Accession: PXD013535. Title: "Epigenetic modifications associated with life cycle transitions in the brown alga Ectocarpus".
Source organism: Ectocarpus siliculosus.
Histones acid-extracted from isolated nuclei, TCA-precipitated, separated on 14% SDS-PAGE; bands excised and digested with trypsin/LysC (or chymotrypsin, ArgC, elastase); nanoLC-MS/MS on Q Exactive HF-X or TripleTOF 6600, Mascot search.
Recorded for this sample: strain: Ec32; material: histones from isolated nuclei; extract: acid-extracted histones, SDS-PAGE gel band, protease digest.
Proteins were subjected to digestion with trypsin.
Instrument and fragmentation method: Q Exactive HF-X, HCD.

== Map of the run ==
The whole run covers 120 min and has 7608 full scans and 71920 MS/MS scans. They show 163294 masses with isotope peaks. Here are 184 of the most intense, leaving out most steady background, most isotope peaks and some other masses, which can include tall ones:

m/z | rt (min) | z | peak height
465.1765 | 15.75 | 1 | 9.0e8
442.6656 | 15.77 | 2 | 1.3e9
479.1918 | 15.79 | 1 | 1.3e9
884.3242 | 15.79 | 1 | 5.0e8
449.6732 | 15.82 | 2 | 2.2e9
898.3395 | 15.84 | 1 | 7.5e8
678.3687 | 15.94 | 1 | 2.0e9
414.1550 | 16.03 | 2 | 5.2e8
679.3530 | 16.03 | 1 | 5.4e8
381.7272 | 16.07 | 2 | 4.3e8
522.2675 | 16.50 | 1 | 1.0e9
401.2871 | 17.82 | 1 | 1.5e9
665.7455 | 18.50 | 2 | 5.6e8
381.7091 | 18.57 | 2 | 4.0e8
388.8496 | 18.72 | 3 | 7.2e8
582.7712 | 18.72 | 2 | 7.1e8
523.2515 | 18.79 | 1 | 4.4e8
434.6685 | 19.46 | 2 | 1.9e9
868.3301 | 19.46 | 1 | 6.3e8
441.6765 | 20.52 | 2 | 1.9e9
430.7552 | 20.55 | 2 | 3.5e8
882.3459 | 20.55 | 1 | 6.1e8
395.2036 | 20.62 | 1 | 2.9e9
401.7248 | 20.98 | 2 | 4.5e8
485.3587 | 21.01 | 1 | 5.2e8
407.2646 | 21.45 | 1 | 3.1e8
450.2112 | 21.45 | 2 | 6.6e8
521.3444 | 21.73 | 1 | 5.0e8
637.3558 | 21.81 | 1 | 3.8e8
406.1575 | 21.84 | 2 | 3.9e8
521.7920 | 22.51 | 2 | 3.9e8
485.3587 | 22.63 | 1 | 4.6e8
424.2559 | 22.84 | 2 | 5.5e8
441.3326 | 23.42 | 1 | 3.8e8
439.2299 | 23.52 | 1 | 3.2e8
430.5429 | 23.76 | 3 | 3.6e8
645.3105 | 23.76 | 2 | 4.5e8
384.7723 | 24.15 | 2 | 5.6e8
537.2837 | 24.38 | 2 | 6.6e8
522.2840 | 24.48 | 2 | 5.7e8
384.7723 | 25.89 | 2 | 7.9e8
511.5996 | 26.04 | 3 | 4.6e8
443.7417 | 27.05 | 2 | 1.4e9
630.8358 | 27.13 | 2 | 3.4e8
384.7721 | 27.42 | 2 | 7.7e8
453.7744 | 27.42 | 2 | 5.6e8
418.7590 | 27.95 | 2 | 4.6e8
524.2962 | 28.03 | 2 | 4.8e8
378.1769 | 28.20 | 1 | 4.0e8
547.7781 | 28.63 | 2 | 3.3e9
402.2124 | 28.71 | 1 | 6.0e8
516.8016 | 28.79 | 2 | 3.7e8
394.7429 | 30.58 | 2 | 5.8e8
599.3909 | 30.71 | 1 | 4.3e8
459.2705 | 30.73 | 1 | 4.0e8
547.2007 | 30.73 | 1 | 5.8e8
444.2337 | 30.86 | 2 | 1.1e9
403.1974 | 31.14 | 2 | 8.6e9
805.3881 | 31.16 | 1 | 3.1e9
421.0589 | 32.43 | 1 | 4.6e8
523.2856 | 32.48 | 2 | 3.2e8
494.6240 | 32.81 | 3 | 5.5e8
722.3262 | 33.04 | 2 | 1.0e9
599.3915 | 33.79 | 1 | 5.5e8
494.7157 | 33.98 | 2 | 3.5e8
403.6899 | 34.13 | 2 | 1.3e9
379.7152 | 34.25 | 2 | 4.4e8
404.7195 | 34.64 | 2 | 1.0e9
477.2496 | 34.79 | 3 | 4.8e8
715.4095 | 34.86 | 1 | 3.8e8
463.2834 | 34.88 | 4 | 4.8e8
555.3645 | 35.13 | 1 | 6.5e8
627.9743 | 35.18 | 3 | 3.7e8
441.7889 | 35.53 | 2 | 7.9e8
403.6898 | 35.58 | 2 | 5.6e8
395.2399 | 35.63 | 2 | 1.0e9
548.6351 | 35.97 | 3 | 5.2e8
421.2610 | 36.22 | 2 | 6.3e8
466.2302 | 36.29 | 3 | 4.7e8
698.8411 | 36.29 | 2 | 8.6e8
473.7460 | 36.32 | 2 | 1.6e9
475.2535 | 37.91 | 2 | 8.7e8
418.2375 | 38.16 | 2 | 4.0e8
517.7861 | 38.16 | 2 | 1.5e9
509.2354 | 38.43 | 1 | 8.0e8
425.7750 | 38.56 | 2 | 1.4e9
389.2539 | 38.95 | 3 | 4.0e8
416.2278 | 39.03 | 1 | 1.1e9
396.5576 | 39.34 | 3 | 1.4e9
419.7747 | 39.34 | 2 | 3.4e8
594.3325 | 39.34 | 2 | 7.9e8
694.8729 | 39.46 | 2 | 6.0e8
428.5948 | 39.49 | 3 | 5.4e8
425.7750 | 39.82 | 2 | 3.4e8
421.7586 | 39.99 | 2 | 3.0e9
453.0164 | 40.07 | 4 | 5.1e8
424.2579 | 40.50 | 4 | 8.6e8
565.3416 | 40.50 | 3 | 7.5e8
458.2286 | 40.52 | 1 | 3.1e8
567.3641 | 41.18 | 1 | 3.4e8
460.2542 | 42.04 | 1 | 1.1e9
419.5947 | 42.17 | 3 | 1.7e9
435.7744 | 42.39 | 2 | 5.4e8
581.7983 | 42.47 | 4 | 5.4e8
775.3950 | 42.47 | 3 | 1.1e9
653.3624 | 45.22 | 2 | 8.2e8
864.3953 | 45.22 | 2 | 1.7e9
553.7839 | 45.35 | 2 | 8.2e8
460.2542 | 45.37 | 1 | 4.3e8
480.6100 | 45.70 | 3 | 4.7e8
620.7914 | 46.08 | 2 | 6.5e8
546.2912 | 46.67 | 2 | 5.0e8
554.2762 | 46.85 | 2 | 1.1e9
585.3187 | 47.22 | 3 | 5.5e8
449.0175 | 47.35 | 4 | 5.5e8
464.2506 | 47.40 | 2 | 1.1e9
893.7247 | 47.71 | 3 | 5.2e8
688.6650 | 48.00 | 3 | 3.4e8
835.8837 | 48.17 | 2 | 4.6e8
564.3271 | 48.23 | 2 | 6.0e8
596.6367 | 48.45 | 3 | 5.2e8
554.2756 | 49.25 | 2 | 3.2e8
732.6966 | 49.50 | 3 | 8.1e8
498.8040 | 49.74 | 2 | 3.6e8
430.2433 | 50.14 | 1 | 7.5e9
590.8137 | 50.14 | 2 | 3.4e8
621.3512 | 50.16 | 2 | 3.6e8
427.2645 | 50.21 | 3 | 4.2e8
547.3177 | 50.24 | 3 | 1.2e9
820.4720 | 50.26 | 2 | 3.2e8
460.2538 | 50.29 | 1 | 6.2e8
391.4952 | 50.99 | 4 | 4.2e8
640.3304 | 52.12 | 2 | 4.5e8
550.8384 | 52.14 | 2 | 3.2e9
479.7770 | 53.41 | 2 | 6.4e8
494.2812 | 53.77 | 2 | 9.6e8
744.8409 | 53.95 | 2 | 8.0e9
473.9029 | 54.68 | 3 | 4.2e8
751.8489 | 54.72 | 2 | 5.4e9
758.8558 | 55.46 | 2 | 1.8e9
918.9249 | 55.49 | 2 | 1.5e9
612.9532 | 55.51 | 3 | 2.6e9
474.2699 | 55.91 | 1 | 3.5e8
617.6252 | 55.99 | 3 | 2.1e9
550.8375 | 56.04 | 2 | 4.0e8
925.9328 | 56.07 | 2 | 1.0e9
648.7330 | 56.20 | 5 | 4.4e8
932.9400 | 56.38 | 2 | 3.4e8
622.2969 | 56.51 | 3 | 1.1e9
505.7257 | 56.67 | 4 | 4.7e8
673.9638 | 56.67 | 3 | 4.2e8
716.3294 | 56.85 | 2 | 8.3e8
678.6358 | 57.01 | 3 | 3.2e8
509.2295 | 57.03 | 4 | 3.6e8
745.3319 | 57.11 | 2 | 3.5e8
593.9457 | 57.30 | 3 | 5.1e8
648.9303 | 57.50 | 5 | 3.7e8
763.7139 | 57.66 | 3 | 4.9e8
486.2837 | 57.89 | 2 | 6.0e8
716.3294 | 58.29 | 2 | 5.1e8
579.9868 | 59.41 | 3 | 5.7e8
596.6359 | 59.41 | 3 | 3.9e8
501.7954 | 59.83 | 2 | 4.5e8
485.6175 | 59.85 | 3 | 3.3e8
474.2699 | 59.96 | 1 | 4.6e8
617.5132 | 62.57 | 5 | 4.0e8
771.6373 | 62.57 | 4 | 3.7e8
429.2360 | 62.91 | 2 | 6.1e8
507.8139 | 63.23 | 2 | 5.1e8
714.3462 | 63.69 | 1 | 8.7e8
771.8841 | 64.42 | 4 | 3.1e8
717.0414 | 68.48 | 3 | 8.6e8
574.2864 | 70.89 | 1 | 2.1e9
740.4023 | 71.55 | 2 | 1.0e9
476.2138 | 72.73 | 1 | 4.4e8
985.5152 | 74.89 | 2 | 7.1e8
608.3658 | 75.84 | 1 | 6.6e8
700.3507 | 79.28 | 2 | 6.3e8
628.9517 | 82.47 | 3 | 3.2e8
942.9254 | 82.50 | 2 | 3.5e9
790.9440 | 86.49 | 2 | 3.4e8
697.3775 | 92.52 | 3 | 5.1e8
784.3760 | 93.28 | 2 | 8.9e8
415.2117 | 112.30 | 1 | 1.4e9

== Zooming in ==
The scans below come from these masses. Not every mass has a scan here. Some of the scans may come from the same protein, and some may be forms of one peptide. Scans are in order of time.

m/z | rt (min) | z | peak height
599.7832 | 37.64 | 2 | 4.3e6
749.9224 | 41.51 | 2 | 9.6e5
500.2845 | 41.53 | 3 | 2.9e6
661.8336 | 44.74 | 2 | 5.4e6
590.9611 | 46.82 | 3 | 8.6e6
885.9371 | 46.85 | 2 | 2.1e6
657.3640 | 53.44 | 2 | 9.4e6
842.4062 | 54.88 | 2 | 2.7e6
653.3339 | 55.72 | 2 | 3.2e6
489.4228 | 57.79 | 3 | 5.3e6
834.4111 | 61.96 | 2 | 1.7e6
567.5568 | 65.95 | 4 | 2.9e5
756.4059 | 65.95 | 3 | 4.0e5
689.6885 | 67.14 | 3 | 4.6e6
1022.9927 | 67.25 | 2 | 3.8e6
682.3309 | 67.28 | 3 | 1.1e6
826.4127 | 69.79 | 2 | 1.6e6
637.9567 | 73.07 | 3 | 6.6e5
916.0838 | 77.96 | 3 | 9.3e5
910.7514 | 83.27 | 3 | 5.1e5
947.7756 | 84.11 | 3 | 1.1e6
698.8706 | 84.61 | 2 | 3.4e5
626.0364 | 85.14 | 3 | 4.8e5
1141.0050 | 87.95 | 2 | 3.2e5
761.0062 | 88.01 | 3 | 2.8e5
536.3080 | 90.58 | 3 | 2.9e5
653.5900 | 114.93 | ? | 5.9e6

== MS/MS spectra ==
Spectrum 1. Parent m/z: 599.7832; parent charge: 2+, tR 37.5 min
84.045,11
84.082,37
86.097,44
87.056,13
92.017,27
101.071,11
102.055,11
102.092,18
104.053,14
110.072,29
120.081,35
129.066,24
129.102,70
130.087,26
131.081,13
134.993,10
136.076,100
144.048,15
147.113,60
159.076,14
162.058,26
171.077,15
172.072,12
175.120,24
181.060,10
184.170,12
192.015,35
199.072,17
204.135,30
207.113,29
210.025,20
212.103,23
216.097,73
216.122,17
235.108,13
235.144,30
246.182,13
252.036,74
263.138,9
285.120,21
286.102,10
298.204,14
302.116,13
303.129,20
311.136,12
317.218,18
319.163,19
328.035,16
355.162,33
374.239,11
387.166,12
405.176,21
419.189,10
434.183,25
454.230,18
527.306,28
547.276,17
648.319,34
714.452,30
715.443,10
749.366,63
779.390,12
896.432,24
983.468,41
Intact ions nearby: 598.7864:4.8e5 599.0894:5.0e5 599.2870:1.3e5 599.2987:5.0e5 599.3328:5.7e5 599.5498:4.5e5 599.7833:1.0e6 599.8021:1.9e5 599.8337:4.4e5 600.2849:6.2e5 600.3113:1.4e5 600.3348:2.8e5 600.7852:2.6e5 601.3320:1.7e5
Possible identities:
* TNSFTTIDDGK (very strong, 99%)
From: Sedoheptulose-bisphosphatase (SBP, D7FKR0)
Peak annotations: 84.082 immonium K-17; 86.097 immonium L/I; 87.056 immonium N; 120.081 immonium F; 129.102 y1-18; 130.087 y1-17; 147.113 y1; 199.072 b2-17; 204.135 y2; 216.097 b2; 285.120 b3-18; 286.102 b3-17; 303.129 b3; 319.163 y3; 434.183 y4; 547.276 y5; 648.319 y6; 749.366 y7; 896.432 y8; 983.468 y9

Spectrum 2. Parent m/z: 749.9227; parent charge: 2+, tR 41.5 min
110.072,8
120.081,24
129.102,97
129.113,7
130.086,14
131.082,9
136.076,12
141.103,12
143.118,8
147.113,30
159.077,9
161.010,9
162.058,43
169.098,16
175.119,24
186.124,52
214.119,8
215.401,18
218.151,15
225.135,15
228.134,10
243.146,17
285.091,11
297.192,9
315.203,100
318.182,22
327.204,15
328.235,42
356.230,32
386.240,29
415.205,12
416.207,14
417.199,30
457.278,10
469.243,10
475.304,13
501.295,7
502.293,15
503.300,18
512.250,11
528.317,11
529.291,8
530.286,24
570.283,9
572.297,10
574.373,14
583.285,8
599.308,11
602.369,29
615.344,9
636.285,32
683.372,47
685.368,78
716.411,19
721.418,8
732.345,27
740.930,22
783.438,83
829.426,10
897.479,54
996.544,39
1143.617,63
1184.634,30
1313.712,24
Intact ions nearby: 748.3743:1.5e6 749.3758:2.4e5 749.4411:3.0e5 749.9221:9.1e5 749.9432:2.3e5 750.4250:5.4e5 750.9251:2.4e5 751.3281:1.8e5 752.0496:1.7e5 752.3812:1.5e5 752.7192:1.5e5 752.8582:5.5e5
Possible identities:
* GKGIFVNPASAAAPAK (very strong, 99%)
From: Sedoheptulose-bisphosphatase (SBP, D7FKR0)
Peak annotations: 120.081 immonium F; 129.102 y1-18; 130.086 y1-17; 131.082 internal-AS-28; 147.113 y1; 159.077 internal-AS; 169.098 b2-17; 186.124 b2; 214.119 internal-VN; 218.151 y2; 225.135 b3-18; 243.146 b3; 297.192 y3-18; 315.203 y3; 318.182 internal-GIF; 328.235 a4; 356.230 b4; 386.240 y4; 457.278 y5; 469.243 internal-PASAAA; 475.304 a5; 503.300 b5; 528.317 y6; 574.373 a6; 602.369 b6; 615.344 y7; 716.411 b7; 721.418 y15(2+); 783.438 y9; 897.479 y10; 996.544 y11; 1143.617 y12; 1184.634 b13; 1313.712 y14

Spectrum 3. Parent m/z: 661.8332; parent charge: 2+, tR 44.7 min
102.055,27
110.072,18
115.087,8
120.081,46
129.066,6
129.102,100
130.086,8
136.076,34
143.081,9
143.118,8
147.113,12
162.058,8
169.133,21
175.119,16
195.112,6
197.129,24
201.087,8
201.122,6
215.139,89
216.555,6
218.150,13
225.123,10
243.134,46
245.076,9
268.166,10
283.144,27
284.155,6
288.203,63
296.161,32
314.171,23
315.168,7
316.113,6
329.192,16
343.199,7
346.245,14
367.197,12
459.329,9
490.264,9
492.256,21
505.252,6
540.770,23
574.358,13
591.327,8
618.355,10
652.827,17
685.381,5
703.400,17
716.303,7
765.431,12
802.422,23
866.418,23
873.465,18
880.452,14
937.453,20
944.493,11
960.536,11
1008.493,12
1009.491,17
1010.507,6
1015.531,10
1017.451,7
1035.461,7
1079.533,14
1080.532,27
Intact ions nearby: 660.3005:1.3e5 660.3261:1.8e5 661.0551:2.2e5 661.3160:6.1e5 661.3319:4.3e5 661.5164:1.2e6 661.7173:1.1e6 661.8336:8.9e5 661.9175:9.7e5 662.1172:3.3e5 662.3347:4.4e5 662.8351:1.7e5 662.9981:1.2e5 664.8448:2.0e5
Possible identities:
* ELAAAGM(+15.99)AVYGPR picked at isotope +1 (very strong, 99%)
From: Sedoheptulose-bisphosphatase (SBP, D7FKR0)
Peak annotations: 102.055 a1; 136.076 immonium Y; 175.119 y1; 215.139 a2; 225.123 b2-18; 243.134 b2; 296.161 b3-18; 314.171 b3; 329.192 y3; 367.197 b4-18; 492.256 y4; 591.327 y5; 802.422 y8-64; 866.418 y8; 937.453 y9; 944.493 y10-64; 1008.493 y10; 1009.491 y10+i; 1015.531 y11-64; 1079.533 y11; 1080.532 y11+i

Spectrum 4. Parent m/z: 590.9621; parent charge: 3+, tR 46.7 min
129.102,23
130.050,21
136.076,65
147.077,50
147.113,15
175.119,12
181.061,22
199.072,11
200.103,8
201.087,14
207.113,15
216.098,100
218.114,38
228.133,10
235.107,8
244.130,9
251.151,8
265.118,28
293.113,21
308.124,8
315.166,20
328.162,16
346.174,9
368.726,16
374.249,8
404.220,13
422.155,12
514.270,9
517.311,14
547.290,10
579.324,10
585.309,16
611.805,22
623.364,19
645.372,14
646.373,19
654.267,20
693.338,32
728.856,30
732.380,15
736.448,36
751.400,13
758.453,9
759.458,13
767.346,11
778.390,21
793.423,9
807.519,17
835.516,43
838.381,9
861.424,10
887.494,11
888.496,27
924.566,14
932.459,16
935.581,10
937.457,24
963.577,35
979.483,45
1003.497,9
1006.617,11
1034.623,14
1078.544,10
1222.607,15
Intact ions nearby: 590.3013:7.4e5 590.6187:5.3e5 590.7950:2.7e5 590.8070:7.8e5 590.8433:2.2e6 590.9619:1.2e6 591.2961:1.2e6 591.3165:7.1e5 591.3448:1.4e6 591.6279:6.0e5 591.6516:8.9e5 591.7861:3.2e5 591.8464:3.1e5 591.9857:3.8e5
Possible identities:
* SQVAYGSVGEVDRFEK (very strong, 99%)
From: Sedoheptulose-bisphosphatase (SBP, D7FKR0)
Peak annotations: 129.102 y1-18; 136.076 immonium Y; 147.113 y1; 199.072 b2-17; 216.098 b2; 244.130 internal-GSV; 308.124 internal-YGS; 315.166 b3; 579.324 y4; 611.805 y11(2+); 693.338 y12(2+); 728.856 y13(2+); 778.390 y14(2+); 793.423 y6; 979.483 y8; 1078.544 y9; 1222.607 y11

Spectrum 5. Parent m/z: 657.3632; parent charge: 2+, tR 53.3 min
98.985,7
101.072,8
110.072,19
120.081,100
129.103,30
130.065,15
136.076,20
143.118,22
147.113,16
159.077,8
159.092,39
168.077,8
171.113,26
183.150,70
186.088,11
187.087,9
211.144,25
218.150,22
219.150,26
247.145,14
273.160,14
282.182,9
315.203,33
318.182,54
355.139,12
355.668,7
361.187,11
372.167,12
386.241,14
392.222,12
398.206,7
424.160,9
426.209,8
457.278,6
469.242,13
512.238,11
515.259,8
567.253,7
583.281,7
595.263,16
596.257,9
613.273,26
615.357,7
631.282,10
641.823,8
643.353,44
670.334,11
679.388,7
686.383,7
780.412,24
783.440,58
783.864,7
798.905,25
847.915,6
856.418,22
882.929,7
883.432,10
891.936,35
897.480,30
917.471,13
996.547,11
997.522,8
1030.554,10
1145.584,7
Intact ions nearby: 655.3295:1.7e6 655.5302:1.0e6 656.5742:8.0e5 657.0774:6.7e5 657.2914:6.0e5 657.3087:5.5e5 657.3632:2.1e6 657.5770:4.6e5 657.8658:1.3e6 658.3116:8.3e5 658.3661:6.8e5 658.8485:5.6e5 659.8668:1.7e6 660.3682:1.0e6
Relative to scan 2, this peptide measures about 185.12 Da lighter. Recurring here: scan 2's y1, y2, y3, y4, y5, y9, y10 and y11. Shifted by that mass: scan 2's b4 to 171.113 (b2 here), b5 to 318.182 (b3 here).
Possible identities:
* GIFVNPASAAAPAK (very strong, 99%)
From: Sedoheptulose-bisphosphatase (SBP, D7FKR0)
Peak annotations: 120.081 immonium F; 129.103 y1-18; 143.118 a2; 147.113 y1; 171.113 b2; 218.150 y2; 315.203 y3; 318.182 b3; 361.187 internal-FVN; 386.241 y4; 392.222 y9(2+); 398.206 internal-PASAA; 457.278 y5; 469.242 internal-PASAAA; 686.383 y8; 783.440 y9; 897.480 y10; 996.547 y11

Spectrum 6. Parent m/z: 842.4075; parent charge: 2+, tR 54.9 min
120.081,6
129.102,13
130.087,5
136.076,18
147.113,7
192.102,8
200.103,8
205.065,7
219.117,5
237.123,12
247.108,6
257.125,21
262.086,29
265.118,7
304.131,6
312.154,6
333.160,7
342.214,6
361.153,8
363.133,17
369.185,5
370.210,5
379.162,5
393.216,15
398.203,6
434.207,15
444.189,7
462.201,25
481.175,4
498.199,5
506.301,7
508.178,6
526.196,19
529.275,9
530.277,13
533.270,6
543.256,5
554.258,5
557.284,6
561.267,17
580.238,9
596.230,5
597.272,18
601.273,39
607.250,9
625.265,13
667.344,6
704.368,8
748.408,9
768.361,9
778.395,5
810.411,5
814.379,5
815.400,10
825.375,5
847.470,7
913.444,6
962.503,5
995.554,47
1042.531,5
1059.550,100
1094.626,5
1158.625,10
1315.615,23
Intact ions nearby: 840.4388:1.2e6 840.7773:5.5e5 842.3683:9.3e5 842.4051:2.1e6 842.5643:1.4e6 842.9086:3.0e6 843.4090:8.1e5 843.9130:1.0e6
Possible identities:
* YTGGM(+15.99)VPDVNQIM(+15.99)VK (very strong, 99%)
From: Sedoheptulose-bisphosphatase (SBP, D7FKR0)
Peak annotations: 129.102 y1-18; 130.087 y1-17; 136.076 immonium Y; 147.113 y1; 237.123 a2; 247.108 b2-18; 262.086 internal-GGM(+15.99); 265.118 b2; 304.131 b3-18; 312.154 internal-VPD; 361.153 b4-18; 363.133 internal-TGGM(+15.99); 379.162 b4; 393.216 y3; 462.201 b5-64; 498.199 a5; 506.301 y4; 526.196 b5; 530.277 y9(2+); 554.258 internal-PDVNQ; 561.267 b6-64; 597.272 a6; 607.250 b6-18; 625.265 b6; 667.344 internal-PDVNQI; 748.408 y6; 810.411 p-64(2+); 847.470 y7; 962.503 y8; 995.554 y9-64; 1042.531 y9-17; 1059.550 y9; 1094.626 y10-64; 1158.625 y10

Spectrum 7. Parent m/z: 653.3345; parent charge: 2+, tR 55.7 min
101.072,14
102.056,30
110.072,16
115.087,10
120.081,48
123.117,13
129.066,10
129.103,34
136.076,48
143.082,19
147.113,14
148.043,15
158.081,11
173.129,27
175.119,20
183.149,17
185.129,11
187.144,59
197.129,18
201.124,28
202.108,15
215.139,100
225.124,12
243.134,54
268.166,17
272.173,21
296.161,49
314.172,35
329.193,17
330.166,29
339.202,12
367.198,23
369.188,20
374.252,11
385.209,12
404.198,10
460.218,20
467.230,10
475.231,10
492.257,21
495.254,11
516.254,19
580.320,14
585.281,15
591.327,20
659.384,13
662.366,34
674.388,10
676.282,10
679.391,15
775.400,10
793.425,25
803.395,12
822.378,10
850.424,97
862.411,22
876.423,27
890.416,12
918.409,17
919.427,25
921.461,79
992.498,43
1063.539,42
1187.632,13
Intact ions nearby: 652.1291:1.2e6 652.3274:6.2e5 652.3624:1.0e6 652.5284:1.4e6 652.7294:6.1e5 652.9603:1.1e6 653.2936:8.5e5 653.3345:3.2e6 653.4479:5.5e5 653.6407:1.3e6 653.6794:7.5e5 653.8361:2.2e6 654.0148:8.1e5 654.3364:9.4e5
Possible identities:
* ELAAAGMAVYGPR (very strong, 99%)
From: Sedoheptulose-bisphosphatase (SBP, D7FKR0)
Peak annotations: 101.072 internal-AG-28; 102.056 a1; 115.087 internal-AA-28; 129.066 internal-AG; 136.076 immonium Y; 143.082 internal-AA; 175.119 y1; 185.129 internal-LA; 215.139 a2; 225.124 b2-18; 243.134 b2; 272.173 y2; 296.161 b3-18; 314.172 b3; 329.193 y3; 367.198 b4-18; 385.209 b4; 475.231 y4-17; 492.257 y4; 495.254 b6-18; 591.327 y5; 662.366 y6; 850.424 y8; 921.461 y9; 992.498 y10; 1063.539 y11

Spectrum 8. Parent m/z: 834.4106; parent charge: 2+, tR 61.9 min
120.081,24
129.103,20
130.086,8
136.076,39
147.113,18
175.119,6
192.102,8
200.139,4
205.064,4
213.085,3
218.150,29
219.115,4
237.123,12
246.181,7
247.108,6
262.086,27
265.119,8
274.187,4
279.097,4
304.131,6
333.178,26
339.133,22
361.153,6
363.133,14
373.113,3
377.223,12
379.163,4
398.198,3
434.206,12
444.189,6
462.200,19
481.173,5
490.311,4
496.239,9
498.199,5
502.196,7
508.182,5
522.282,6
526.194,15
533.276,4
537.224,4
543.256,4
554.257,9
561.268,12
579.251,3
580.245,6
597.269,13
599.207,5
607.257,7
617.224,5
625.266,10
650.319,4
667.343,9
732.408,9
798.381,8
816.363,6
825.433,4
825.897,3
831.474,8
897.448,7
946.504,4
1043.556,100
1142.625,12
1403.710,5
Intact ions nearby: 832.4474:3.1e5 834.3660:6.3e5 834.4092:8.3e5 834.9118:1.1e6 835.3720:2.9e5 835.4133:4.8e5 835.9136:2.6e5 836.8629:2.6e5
Against scan 6, this peptide measures about 15.99 Da lighter. The peaks in common include that scan's b2, b4, b5, b6 and y1. Shifted by that mass: that scan's y3 to 377.223, y4 to 490.311, y6 to 732.408, y7 to 831.474, y8 to 946.504.
Possible identities:
* YTGGM(+15.99)VPDVNQIMVK (very strong, 99%)
From: Sedoheptulose-bisphosphatase (SBP, D7FKR0)
Peak annotations: 129.103 y1-18; 130.086 y1-17; 136.076 immonium Y; 147.113 y1; 205.064 internal-GM(+15.99); 213.085 internal-PD; 237.123 a2; 246.181 y2; 247.108 b2-18; 262.086 internal-GGM(+15.99); 265.119 b2; 304.131 b3-18; 361.153 b4-18; 363.133 internal-TGGM(+15.99); 377.223 y3; 379.163 b4; 462.200 b5-64; 490.311 y4; 498.199 a5; 508.182 b5-18; 522.282 y9(2+); 526.194 b5; 554.257 internal-PDVNQ; 561.268 b6-64; 597.269 a6; 607.257 b6-18; 625.266 b6; 667.343 internal-PDVNQI; 732.408 y6; 825.897 p-17(2+); 831.474 y7; 946.504 y8; 1043.556 y9; 1142.625 y10; 1403.710 y13

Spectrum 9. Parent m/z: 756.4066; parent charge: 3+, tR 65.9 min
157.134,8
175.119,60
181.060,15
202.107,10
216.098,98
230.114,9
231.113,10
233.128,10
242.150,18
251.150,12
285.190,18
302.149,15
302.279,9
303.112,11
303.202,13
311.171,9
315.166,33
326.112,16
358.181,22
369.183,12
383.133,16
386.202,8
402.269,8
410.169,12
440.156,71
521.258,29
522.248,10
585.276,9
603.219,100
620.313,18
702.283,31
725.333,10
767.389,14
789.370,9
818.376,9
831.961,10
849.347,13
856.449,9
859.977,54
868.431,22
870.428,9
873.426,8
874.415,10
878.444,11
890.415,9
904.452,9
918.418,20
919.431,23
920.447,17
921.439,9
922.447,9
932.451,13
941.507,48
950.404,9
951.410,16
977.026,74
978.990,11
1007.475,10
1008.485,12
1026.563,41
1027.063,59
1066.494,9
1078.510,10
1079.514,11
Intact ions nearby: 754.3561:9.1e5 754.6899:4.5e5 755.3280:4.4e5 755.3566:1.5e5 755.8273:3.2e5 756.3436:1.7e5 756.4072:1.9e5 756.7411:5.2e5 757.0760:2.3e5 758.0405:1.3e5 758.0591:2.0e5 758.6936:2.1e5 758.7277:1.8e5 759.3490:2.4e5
Relative to scan 4, this peptide measures about 496.33 Da heavier. Shared peaks include that scan's b2 and b3. Moved by the same mass, divided by the ion's charge: that scan's y11(2+) to 859.977 (y16(2+) here), y12(2+) to 941.507 (y17(2+) here), y13(2+) to 977.026 (y18(2+) here), y14(2+) to 1026.563 (y19(2+) here).
Possible identities:
* SQVAYGSVGEVDRFEKLVGVK (strong, 90%)
From: Sedoheptulose-bisphosphatase (SBP, D7FKR0)
Peak annotations: 216.098 b2; 285.190 y3-18; 303.202 y3; 315.166 b3; 386.202 b4; 402.269 y4; 859.977 y16(2+); 941.507 y17(2+); 977.026 y18(2+); 1026.563 y19(2+); 1027.063 y19(2+)+i

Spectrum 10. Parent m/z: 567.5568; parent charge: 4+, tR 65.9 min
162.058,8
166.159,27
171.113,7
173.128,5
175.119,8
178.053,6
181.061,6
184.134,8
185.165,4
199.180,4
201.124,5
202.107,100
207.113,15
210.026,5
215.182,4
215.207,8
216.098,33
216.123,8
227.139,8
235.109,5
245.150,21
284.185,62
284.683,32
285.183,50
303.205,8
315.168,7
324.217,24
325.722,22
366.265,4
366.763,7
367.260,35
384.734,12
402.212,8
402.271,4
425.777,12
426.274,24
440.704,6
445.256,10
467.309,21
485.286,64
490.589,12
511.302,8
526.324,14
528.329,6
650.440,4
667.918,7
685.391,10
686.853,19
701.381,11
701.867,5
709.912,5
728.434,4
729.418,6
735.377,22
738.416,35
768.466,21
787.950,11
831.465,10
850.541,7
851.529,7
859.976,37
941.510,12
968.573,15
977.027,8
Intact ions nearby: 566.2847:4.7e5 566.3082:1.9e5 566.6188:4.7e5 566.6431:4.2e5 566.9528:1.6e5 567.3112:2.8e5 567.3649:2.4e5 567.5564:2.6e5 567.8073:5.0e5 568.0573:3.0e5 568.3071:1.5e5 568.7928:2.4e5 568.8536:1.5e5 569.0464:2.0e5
Same neutral mass as scan 9, at another charge and at about the same time. Shared peaks include scan 9's b2, b3, y3, y4, y16(2+), y17(2+) and y18(2+).
Possible identities:
* SQVAYGSVGEVDRFEKLVGVK (very strong, 99%)
From: Sedoheptulose-bisphosphatase (SBP, D7FKR0)
Peak annotations: 216.098 b2; 303.205 y3; 315.168 b3; 402.271 y4; 709.912 y12(2+); 729.418 y13-18(2+); 738.416 y13(2+); 787.950 y14(2+); 831.465 y15(2+); 859.976 y16(2+); 941.510 y17(2+); 977.027 y18(2+)

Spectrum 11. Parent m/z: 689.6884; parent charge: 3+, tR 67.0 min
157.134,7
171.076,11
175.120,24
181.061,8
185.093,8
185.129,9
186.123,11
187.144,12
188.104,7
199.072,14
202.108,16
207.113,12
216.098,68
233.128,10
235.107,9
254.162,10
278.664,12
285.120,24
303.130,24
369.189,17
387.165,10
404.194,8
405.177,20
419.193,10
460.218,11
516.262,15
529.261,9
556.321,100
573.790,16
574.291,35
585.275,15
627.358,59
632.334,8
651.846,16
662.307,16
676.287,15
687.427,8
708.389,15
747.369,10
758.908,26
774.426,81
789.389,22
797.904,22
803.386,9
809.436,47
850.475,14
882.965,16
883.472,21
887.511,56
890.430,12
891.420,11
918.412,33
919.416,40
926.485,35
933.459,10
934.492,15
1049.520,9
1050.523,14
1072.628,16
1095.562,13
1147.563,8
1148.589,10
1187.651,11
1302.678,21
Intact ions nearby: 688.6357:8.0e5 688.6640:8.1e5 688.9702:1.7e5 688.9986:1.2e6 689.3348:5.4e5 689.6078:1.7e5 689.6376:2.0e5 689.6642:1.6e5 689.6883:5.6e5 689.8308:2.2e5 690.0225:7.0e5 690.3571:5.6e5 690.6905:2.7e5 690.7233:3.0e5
Compared with scan 1, the neutral mass is about 868.49 Da heavier. Recurring here: scan 1's b2 and b3. Moved by the same mass: that scan's y2 to 1072.628 (y10 here), y3 to 1187.651 (y11 here), y4 to 1302.678 (y12 here).
Possible identities:
* TNSFTTIDDGKLFAPGNLR (very strong, 99%)
From: Sedoheptulose-bisphosphatase (SBP, D7FKR0)
Peak annotations: 175.120 y1; 186.123 internal-GK; 188.104 a2; 199.072 b2-17; 207.113 internal-SF-28; 216.098 b2; 235.107 internal-SF; 278.664 y5(2+); 285.120 b3-18; 303.130 b3; 556.321 y5; 627.358 y6; 651.846 y12(2+); 708.389 y13(2+); 747.369 b7-18; 758.908 y14(2+); 774.426 y7; 809.436 y15(2+); 882.965 y16(2+); 883.472 y16(2+)+i; 887.511 y8; 890.430 b17(2+); 926.485 y17(2+); 1072.628 y10; 1187.651 y11; 1302.678 y12

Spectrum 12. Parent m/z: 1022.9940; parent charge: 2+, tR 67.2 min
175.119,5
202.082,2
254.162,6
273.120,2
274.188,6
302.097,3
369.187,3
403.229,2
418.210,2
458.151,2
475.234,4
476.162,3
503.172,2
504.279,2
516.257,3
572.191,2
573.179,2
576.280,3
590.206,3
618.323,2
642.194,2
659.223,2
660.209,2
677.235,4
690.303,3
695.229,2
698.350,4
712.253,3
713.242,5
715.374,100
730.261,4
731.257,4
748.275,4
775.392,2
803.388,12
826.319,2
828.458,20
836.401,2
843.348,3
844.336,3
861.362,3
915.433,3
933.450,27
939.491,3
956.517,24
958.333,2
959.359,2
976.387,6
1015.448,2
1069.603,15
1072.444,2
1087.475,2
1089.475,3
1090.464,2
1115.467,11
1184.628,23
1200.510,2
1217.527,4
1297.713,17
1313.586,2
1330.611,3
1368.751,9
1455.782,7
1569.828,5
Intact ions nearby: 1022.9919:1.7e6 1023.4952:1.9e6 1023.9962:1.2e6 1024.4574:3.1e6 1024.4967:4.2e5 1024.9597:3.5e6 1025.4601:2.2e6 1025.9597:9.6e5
Possible identities:
* SSDGENSALDIQIPNTEVR (very strong, 99%)
From: Sedoheptulose-bisphosphatase (SBP, D7FKR0)
Peak annotations: 175.119 y1; 202.082 internal-NS; 273.120 internal-NSA; 274.188 y2; 302.097 internal-DGE; 403.229 y3; 458.151 b5-18; 476.162 b5; 504.279 y4; 572.191 b6-18; 573.179 b6-17; 590.206 b6; 618.323 y5; 659.223 b7-18; 660.209 b7-17; 677.235 b7; 698.350 y6-17; 715.374 y6; 730.261 b8-18; 748.275 b8; 828.458 y7; 843.348 b9-18; 844.336 b9-17; 861.362 b9; 939.491 y8-17; 956.517 y8; 959.359 b10-17; 976.387 b10; 1069.603 y9; 1072.444 b11-17; 1089.475 b11; 1184.628 y10; 1200.510 b12-17; 1217.527 b12; 1297.713 y11; 1313.586 b13-17; 1330.611 b13; 1368.751 y12; 1455.782 y13; 1569.828 y14

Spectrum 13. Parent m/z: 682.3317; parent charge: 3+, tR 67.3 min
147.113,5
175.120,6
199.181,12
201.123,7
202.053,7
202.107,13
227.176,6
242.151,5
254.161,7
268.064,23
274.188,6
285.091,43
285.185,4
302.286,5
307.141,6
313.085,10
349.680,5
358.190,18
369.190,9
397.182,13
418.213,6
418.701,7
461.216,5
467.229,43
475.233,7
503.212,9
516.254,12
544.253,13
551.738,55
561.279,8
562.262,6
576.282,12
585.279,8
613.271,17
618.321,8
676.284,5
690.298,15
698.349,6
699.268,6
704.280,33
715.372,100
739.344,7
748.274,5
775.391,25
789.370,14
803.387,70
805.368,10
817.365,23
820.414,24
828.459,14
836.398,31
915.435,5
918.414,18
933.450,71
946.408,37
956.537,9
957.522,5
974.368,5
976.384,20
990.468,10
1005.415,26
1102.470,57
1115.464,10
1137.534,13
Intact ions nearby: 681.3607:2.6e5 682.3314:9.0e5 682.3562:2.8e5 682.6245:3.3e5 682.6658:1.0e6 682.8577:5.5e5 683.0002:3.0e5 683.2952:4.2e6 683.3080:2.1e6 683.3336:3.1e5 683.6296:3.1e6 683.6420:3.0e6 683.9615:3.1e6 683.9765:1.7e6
The same neutral mass as scan 12, at another charge and at about the same time. Shared peaks include scan 12's b8, b10, y1, y2, y5, y6 and y7.
Possible identities:
* SSDGENSALDIQIPNTEVR (strong, 90%)
From: Sedoheptulose-bisphosphatase (SBP, D7FKR0)
Peak annotations: 175.120 y1; 274.188 y2; 349.680 y6-17(2+); 358.190 y6(2+); 618.321 y5; 698.349 y6-17; 715.372 y6; 748.274 b8; 828.459 y7; 976.384 b10

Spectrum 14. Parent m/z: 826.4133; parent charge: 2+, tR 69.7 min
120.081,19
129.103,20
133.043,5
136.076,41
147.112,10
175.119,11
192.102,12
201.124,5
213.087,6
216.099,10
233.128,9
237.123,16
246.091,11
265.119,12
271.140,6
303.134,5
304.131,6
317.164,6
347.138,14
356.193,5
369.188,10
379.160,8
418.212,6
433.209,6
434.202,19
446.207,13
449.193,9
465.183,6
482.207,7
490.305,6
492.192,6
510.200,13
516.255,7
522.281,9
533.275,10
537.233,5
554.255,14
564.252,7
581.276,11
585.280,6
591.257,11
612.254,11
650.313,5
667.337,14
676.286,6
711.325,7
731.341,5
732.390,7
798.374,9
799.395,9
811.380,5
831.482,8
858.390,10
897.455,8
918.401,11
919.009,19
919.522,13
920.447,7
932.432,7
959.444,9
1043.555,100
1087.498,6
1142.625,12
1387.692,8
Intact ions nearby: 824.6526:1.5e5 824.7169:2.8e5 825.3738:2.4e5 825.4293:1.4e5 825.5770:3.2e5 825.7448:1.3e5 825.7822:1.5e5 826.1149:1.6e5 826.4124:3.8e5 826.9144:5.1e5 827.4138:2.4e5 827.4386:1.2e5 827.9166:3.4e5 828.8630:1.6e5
Relative to scan 8, the neutral mass is about 15.99 Da lighter. The peaks in common include scan 8's b2, b4, y1, y4, y7, y9, y9(2+) and y10. Moved by the same mass: scan 8's b5 to 510.200, y13 to 1387.692.
Possible identities:
* YTGGMVPDVNQIMVK (very strong, 99%)
From: Sedoheptulose-bisphosphatase (SBP, D7FKR0)
Peak annotations: 129.103 y1-18; 136.076 immonium Y; 147.112 y1; 216.099 internal-TGG; 237.123 a2; 246.091 internal-GGM; 265.119 b2; 304.131 b3-18; 347.138 internal-TGGM; 356.193 internal-NQI; 379.160 b4; 482.207 a5; 490.305 y4; 492.192 b5-18; 510.200 b5; 522.281 y9(2+); 554.255 internal-PDVNQ; 591.257 b6-18; 667.337 internal-PDVNQI; 831.482 y7; 1043.555 y9; 1142.625 y10; 1387.692 y13

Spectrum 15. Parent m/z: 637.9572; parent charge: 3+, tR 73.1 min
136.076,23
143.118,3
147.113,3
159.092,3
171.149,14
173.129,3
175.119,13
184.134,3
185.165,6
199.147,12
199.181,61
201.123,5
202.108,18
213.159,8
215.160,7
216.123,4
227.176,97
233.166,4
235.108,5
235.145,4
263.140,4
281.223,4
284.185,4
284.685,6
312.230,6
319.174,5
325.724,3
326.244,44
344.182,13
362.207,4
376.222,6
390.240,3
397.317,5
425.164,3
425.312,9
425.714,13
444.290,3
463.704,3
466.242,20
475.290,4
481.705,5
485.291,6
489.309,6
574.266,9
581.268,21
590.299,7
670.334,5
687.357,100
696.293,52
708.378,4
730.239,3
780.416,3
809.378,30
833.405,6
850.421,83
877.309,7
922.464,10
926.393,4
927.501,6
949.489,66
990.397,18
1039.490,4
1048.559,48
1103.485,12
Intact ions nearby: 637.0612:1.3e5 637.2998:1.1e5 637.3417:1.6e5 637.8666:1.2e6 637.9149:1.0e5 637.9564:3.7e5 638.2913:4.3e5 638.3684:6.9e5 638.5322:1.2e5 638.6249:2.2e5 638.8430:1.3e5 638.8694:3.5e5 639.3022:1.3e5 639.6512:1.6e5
Possible identities:
* GM(+15.99)DGSHEFLLIDDFSGR (strong, 95%)
From: Sedoheptulose-bisphosphatase (SBP, D7FKR0)
Peak annotations: 175.119 y1; 319.174 y3; 466.242 y4; 581.268 y5; 696.293 y6; 730.239 b7; 809.378 y7; 877.309 b8; 922.464 y8; 926.393 b9-64; 990.397 b9; 1039.490 b10-64; 1103.485 b10

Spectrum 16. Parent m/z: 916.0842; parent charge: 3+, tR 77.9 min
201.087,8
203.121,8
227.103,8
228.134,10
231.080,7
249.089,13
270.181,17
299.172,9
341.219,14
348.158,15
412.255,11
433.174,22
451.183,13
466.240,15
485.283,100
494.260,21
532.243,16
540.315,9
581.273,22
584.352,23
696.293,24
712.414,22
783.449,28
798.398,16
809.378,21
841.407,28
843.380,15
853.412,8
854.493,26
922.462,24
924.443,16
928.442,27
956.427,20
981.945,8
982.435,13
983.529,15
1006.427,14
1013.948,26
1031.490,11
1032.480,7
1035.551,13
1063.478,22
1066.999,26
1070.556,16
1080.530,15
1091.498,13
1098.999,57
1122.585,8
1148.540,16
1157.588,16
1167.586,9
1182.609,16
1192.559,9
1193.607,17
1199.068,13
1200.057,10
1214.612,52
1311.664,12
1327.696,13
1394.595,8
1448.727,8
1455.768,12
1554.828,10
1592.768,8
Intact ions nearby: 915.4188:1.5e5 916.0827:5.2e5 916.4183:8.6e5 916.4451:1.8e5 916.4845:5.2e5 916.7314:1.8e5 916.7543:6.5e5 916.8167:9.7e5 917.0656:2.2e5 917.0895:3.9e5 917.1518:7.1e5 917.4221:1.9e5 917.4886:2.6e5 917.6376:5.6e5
Compared with scan 15, this peptide measures about 834.38 Da heavier. Shared peaks include that scan's y4, y5, y6, y7 and y8.
Possible identities:
* TTM(+15.99)TVAVDGM(+15.99)DGSHEFLLIDDFSGR (strong, 95%)
From: Sedoheptulose-bisphosphatase (SBP, D7FKR0)
Peak annotations: 270.181 internal-VAV; 348.158 internal-M(+15.99)TV; 433.174 b4-18; 451.183 b4; 466.240 y4; 532.243 b5-18; 581.273 y5; 696.293 y6; 809.378 y7; 922.462 y8; 956.427 y17(2+); 981.945 y18-64(2+); 1013.948 y18(2+); 1035.551 y9; 1063.478 y19(2+); 1066.999 y20-64(2+); 1098.999 y20(2+); 1148.540 y21(2+); 1182.609 y10; 1199.068 y22(2+); 1311.664 y11; 1448.727 y12; 1592.768 y14

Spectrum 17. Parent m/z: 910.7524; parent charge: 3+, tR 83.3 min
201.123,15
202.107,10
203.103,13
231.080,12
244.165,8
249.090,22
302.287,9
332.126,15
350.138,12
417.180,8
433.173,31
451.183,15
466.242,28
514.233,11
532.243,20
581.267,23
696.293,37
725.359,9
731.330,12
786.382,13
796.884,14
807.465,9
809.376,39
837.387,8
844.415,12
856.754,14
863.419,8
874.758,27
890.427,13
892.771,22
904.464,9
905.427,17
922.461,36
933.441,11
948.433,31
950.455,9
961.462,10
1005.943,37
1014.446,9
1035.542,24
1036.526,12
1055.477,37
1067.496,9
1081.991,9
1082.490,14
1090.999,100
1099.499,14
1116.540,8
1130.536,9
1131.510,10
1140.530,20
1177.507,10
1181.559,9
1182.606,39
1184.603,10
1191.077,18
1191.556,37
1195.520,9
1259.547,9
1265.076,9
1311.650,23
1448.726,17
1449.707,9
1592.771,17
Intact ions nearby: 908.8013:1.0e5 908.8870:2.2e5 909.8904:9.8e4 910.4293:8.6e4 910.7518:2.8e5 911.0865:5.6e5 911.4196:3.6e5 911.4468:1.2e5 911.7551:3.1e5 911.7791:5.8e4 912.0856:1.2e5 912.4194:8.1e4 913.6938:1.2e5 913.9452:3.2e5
Against scan 16, this peptide measures about 16.00 Da lighter. Recurring here: that scan's y6, y7, y8, y9, y10, y11, y12 and y14. Moved by the same mass, divided by the ion's charge: that scan's y17(2+) to 948.433, y18(2+) to 1005.943, y19(2+) to 1055.477, y20(2+) to 1090.999, y21(2+) to 1140.530.
Possible identities:
* TTM(+15.99)TVAVDGMDGSHEFLLIDDFSGR (very strong, 99%)
From: Sedoheptulose-bisphosphatase (SBP, D7FKR0)
Peak annotations: 201.123 internal-TV; 203.103 b2; 231.080 internal-TM(+15.99)-18; 249.090 internal-TM(+15.99); 332.126 b3-18; 350.138 b3; 433.173 b4-18; 451.183 b4; 466.242 y4; 532.243 b5-18; 581.267 y5; 696.293 y6; 796.884 y14(2+); 809.376 y7; 904.464 y8-18; 905.427 y8-17; 922.461 y8; 948.433 y17(2+); 1005.943 y18(2+); 1035.542 y9; 1055.477 y19(2+); 1081.991 y20-18(2+); 1082.490 y20-17(2+); 1090.999 y20(2+); 1131.510 y21-18(2+); 1140.530 y21(2+); 1182.606 y10; 1311.650 y11; 1448.726 y12; 1592.771 y14

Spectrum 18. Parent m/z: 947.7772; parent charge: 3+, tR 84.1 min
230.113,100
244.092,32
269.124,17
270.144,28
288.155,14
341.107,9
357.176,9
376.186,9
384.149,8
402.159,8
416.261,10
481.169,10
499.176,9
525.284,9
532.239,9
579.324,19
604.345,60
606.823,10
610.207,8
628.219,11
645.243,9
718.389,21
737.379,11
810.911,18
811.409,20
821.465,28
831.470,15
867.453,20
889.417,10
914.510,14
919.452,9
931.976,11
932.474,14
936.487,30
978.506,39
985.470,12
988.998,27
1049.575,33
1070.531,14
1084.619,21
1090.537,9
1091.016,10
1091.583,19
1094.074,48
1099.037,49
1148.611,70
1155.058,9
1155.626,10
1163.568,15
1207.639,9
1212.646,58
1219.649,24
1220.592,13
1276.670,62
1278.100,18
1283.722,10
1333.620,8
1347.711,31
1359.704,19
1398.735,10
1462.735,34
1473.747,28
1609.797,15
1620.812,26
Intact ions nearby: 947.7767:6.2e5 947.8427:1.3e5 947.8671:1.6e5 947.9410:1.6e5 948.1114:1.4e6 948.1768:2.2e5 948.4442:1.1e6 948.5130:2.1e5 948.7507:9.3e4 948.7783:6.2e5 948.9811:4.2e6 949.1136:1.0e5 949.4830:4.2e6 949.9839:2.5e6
Possible identities:
* GTQDNEGYNELFNFYLDNKYQLR (very strong, 99%)
From: Sedoheptulose-bisphosphatase (SBP, D7FKR0)
Peak annotations: 230.113 internal-TQ; 244.092 internal-QD; 269.124 b3-18; 357.176 internal-NEL; 384.149 b4-18; 402.159 b4; 416.261 y3; 499.176 b5-17; 525.284 y8(2+); 579.324 y4; 606.823 y9(2+); 628.219 b6-17; 645.243 b6; 737.379 y11(2+); 810.911 y12(2+); 811.409 y12(2+)+i; 821.465 y6; 867.453 y13(2+); 919.452 y7-17; 931.976 y14(2+); 932.474 y14(2+)+i; 936.487 y7; 988.998 y15(2+); 1049.575 y8; 1070.531 y16(2+); 1090.537 y17-17(2+); 1099.037 y17(2+); 1155.058 y18-17(2+); 1163.568 y18(2+); 1212.646 y9; 1220.592 y19(2+); 1278.100 y20(2+); 1333.620 y21-17(2+); 1359.704 y10; 1473.747 y11; 1620.812 y12

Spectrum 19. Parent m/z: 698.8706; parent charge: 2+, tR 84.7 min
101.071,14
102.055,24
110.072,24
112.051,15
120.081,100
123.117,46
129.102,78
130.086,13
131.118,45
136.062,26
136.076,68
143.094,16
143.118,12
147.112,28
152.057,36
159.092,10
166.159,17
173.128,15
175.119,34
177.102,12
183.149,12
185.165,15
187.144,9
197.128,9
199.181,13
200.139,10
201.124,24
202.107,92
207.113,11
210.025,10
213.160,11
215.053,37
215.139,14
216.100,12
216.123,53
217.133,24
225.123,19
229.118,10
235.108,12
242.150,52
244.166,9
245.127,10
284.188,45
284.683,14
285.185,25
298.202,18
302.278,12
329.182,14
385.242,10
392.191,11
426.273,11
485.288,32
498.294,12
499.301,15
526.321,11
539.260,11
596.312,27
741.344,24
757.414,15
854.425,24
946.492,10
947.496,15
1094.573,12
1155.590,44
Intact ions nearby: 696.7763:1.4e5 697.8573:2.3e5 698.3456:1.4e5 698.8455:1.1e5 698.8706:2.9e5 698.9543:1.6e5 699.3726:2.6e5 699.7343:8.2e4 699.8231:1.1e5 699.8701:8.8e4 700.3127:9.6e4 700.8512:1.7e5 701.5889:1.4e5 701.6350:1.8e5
Possible identities:
* LQSTLIAMFAACK (very strong, 99%)
From: Sedoheptulose-bisphosphatase (SBP, D7FKR0)
Peak annotations: 101.071 immonium Q; 120.081 immonium F; 129.102 y1-18; 130.086 y1-17; 147.112 y1; 225.123 b2-17; 242.150 b2; 329.182 b3; 392.191 y4; 539.260 y5; 741.344 y7; 854.425 y8; 1155.590 y11

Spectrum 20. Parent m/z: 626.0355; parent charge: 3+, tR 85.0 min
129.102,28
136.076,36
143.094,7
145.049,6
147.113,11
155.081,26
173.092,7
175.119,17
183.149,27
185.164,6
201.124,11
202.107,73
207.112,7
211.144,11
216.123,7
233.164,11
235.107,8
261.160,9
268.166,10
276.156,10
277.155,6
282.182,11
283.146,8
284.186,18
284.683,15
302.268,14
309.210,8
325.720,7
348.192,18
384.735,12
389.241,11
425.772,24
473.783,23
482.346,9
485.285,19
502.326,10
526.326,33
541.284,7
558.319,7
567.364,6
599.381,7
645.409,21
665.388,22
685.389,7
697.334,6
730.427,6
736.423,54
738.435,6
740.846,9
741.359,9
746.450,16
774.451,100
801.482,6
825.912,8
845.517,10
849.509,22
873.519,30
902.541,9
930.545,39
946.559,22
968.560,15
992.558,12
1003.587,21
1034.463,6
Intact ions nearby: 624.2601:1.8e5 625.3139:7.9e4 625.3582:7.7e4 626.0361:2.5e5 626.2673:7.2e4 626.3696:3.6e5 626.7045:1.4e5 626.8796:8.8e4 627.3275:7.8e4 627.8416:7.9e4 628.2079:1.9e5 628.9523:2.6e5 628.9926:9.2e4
Possible identities:
* LRVLYEVGPIAYLIEK (very strong, 99%)
From: Sedoheptulose-bisphosphatase (SBP, D7FKR0)
Peak annotations: 129.102 y1-18; 136.076 immonium Y; 147.113 y1; 155.081 internal-GP; 183.149 internal-PI-28; 207.112 internal-AY-28; 211.144 internal-PI; 233.164 b4-17(2+); 235.107 internal-AY; 268.166 internal-GPI; 276.156 y2; 277.155 internal-LY; 282.182 internal-PIA; 348.192 internal-IAY; 389.241 y3; 473.783 y8(2+); 482.346 b4; 502.326 y4; 645.409 b5; 665.388 y5; 736.423 y6; 774.451 b6; 849.509 y7; 873.519 b7; 930.545 b8; 946.559 y8; 1003.587 y9

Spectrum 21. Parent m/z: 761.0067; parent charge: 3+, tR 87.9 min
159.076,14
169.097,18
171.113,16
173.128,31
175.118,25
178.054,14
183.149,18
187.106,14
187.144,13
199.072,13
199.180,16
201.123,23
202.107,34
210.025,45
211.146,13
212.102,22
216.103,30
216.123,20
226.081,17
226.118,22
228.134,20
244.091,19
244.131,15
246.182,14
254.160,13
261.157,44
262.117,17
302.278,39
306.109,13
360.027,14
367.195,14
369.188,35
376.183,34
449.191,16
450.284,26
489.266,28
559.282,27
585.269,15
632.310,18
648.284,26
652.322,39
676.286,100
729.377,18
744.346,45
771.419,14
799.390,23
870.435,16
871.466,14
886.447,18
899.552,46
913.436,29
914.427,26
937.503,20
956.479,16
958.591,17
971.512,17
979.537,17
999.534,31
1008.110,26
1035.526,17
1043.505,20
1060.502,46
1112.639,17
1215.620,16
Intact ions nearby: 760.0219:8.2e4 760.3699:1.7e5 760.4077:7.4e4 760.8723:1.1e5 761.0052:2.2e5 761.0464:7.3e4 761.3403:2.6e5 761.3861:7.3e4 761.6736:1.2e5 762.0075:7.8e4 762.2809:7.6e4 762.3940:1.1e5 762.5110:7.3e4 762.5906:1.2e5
Compared with scan 18, the neutral mass is about 560.31 Da lighter. Moved by the same mass: scan 18's y6 to 261.157 (y2 here), y7 to 376.183 (y3 here), y8 to 489.266 (y4 here), y9 to 652.322 (y5 here), y10 to 799.390 (y6 here).
Possible identities:
* GTQDNEGYNELFNFYLDNK (strong, 90%)
From: Sedoheptulose-bisphosphatase (SBP, D7FKR0)
Peak annotations: 159.076 b2; 244.131 y2-17; 261.157 y2; 376.183 y3; 489.266 y4; 652.322 y5; 799.390 y6; 913.436 y7; 1060.502 y8

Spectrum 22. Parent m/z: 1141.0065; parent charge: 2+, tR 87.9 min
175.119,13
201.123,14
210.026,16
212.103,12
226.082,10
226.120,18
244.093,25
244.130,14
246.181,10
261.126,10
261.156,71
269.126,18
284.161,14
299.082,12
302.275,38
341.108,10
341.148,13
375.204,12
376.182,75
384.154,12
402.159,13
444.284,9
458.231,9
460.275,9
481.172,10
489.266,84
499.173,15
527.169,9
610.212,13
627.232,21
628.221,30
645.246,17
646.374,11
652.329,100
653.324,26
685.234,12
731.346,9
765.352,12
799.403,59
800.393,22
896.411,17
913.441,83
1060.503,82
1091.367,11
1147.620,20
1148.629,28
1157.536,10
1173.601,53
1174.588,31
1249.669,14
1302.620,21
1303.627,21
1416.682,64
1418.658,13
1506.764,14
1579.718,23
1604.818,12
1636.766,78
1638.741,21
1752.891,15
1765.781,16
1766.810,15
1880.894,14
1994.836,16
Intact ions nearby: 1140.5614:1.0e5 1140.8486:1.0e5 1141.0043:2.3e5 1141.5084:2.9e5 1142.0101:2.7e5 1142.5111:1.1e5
Same neutral mass as scan 21, at another charge and at about the same time. Shared peaks include scan 21's y2, y3, y4, y5, y6, y7 and y8.
Possible identities:
* GTQDNEGYNELFNFYLDNK (very strong, 99%)
From: Sedoheptulose-bisphosphatase (SBP, D7FKR0)
Peak annotations: 244.093 internal-QD; 244.130 y2-17; 261.156 y2; 269.126 b3-18; 375.204 internal-LFN; 376.182 y3; 384.154 b4-18; 402.159 b4; 489.266 y4; 499.173 b5-17; 627.232 b6-18; 628.221 b6-17; 645.246 b6; 652.329 y5; 685.234 b7-17; 799.403 y6; 896.411 y7-17; 913.441 y7; 1060.503 y8; 1173.601 y9; 1302.620 y10; 1303.627 y10+i; 1416.682 y11; 1579.718 y12; 1636.766 y13; 1765.781 y14

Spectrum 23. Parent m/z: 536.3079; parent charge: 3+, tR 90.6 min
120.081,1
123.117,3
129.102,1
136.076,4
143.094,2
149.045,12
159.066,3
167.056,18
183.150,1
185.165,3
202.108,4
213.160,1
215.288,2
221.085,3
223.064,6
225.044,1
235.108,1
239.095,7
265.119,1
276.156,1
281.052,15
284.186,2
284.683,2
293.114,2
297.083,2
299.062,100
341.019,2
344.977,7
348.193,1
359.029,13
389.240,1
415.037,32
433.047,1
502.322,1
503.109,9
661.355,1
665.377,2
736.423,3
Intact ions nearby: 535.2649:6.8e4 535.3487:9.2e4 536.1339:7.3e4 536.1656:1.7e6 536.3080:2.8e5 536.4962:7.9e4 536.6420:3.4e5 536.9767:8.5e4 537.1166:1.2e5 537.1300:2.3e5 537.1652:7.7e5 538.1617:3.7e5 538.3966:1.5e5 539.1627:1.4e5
Against scan 20, this peptide measures about 269.18 Da lighter. The peaks in common include that scan's y2, y3, y4 and y6. Moved by the same mass: scan 20's b4 to 213.160 (b2 here), b8 to 661.355 (b6 here).
Possible identities:
* VLYEVGPIAYLIEK (strong, 90%)
From: Sedoheptulose-bisphosphatase (SBP, D7FKR0)
Peak annotations: 129.102 y1-18; 136.076 immonium Y; 185.165 a2; 213.160 b2; 276.156 y2; 389.240 y3; 502.322 y4; 661.355 b6; 736.423 y6

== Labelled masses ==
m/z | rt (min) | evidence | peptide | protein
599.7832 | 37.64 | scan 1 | TNSFTTIDDGK | SBP
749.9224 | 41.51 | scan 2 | GKGIFVNPASAAAPAK | SBP
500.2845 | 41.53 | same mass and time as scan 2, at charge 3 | GKGIFVNPASAAAPAK | SBP
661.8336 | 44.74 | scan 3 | ELAAAGM(+15.99)AVYGPR picked at isotope +1 | SBP
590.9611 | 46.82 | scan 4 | SQVAYGSVGEVDRFEK | SBP
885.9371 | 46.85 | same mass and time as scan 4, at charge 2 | SQVAYGSVGEVDRFEK | SBP
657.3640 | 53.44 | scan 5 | GIFVNPASAAAPAK | SBP
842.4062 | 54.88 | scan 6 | YTGGM(+15.99)VPDVNQIM(+15.99)VK | SBP
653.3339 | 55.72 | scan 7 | ELAAAGMAVYGPR | SBP
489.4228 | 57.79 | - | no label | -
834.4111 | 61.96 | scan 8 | YTGGM(+15.99)VPDVNQIMVK | SBP
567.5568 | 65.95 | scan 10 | SQVAYGSVGEVDRFEKLVGVK | SBP
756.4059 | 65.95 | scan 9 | SQVAYGSVGEVDRFEKLVGVK | SBP
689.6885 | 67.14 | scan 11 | TNSFTTIDDGKLFAPGNLR | SBP
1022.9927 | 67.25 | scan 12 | SSDGENSALDIQIPNTEVR | SBP
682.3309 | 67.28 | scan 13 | SSDGENSALDIQIPNTEVR | SBP
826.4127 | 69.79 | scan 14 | YTGGMVPDVNQIMVK | SBP
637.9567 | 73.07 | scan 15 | GM(+15.99)DGSHEFLLIDDFSGR | SBP
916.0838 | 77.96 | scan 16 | TTM(+15.99)TVAVDGM(+15.99)DGSHEFLLIDDFSGR | SBP
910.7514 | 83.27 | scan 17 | TTM(+15.99)TVAVDGMDGSHEFLLIDDFSGR | SBP
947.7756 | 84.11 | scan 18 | GTQDNEGYNELFNFYLDNKYQLR | SBP
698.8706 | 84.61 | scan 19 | LQSTLIAMFAACK | SBP
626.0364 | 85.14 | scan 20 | LRVLYEVGPIAYLIEK | SBP
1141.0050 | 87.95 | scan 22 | GTQDNEGYNELFNFYLDNK | SBP
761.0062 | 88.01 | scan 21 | GTQDNEGYNELFNFYLDNK | SBP
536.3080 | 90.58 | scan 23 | VLYEVGPIAYLIEK | SBP
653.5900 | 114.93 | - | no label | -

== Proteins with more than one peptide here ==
- Scans 1, 2, 3, 4, 5, 6, 7, 8, 9, 10, 11, 12, 13, 14, 15, 16, 17, 18, 19, 20, 21, 22 and 23: 16 peptides of Sedoheptulose-bisphosphatase (SBP, D7FKR0). These scans cover residues 84-96, 198-235, 242-330 and 335-374 of its 380 residues.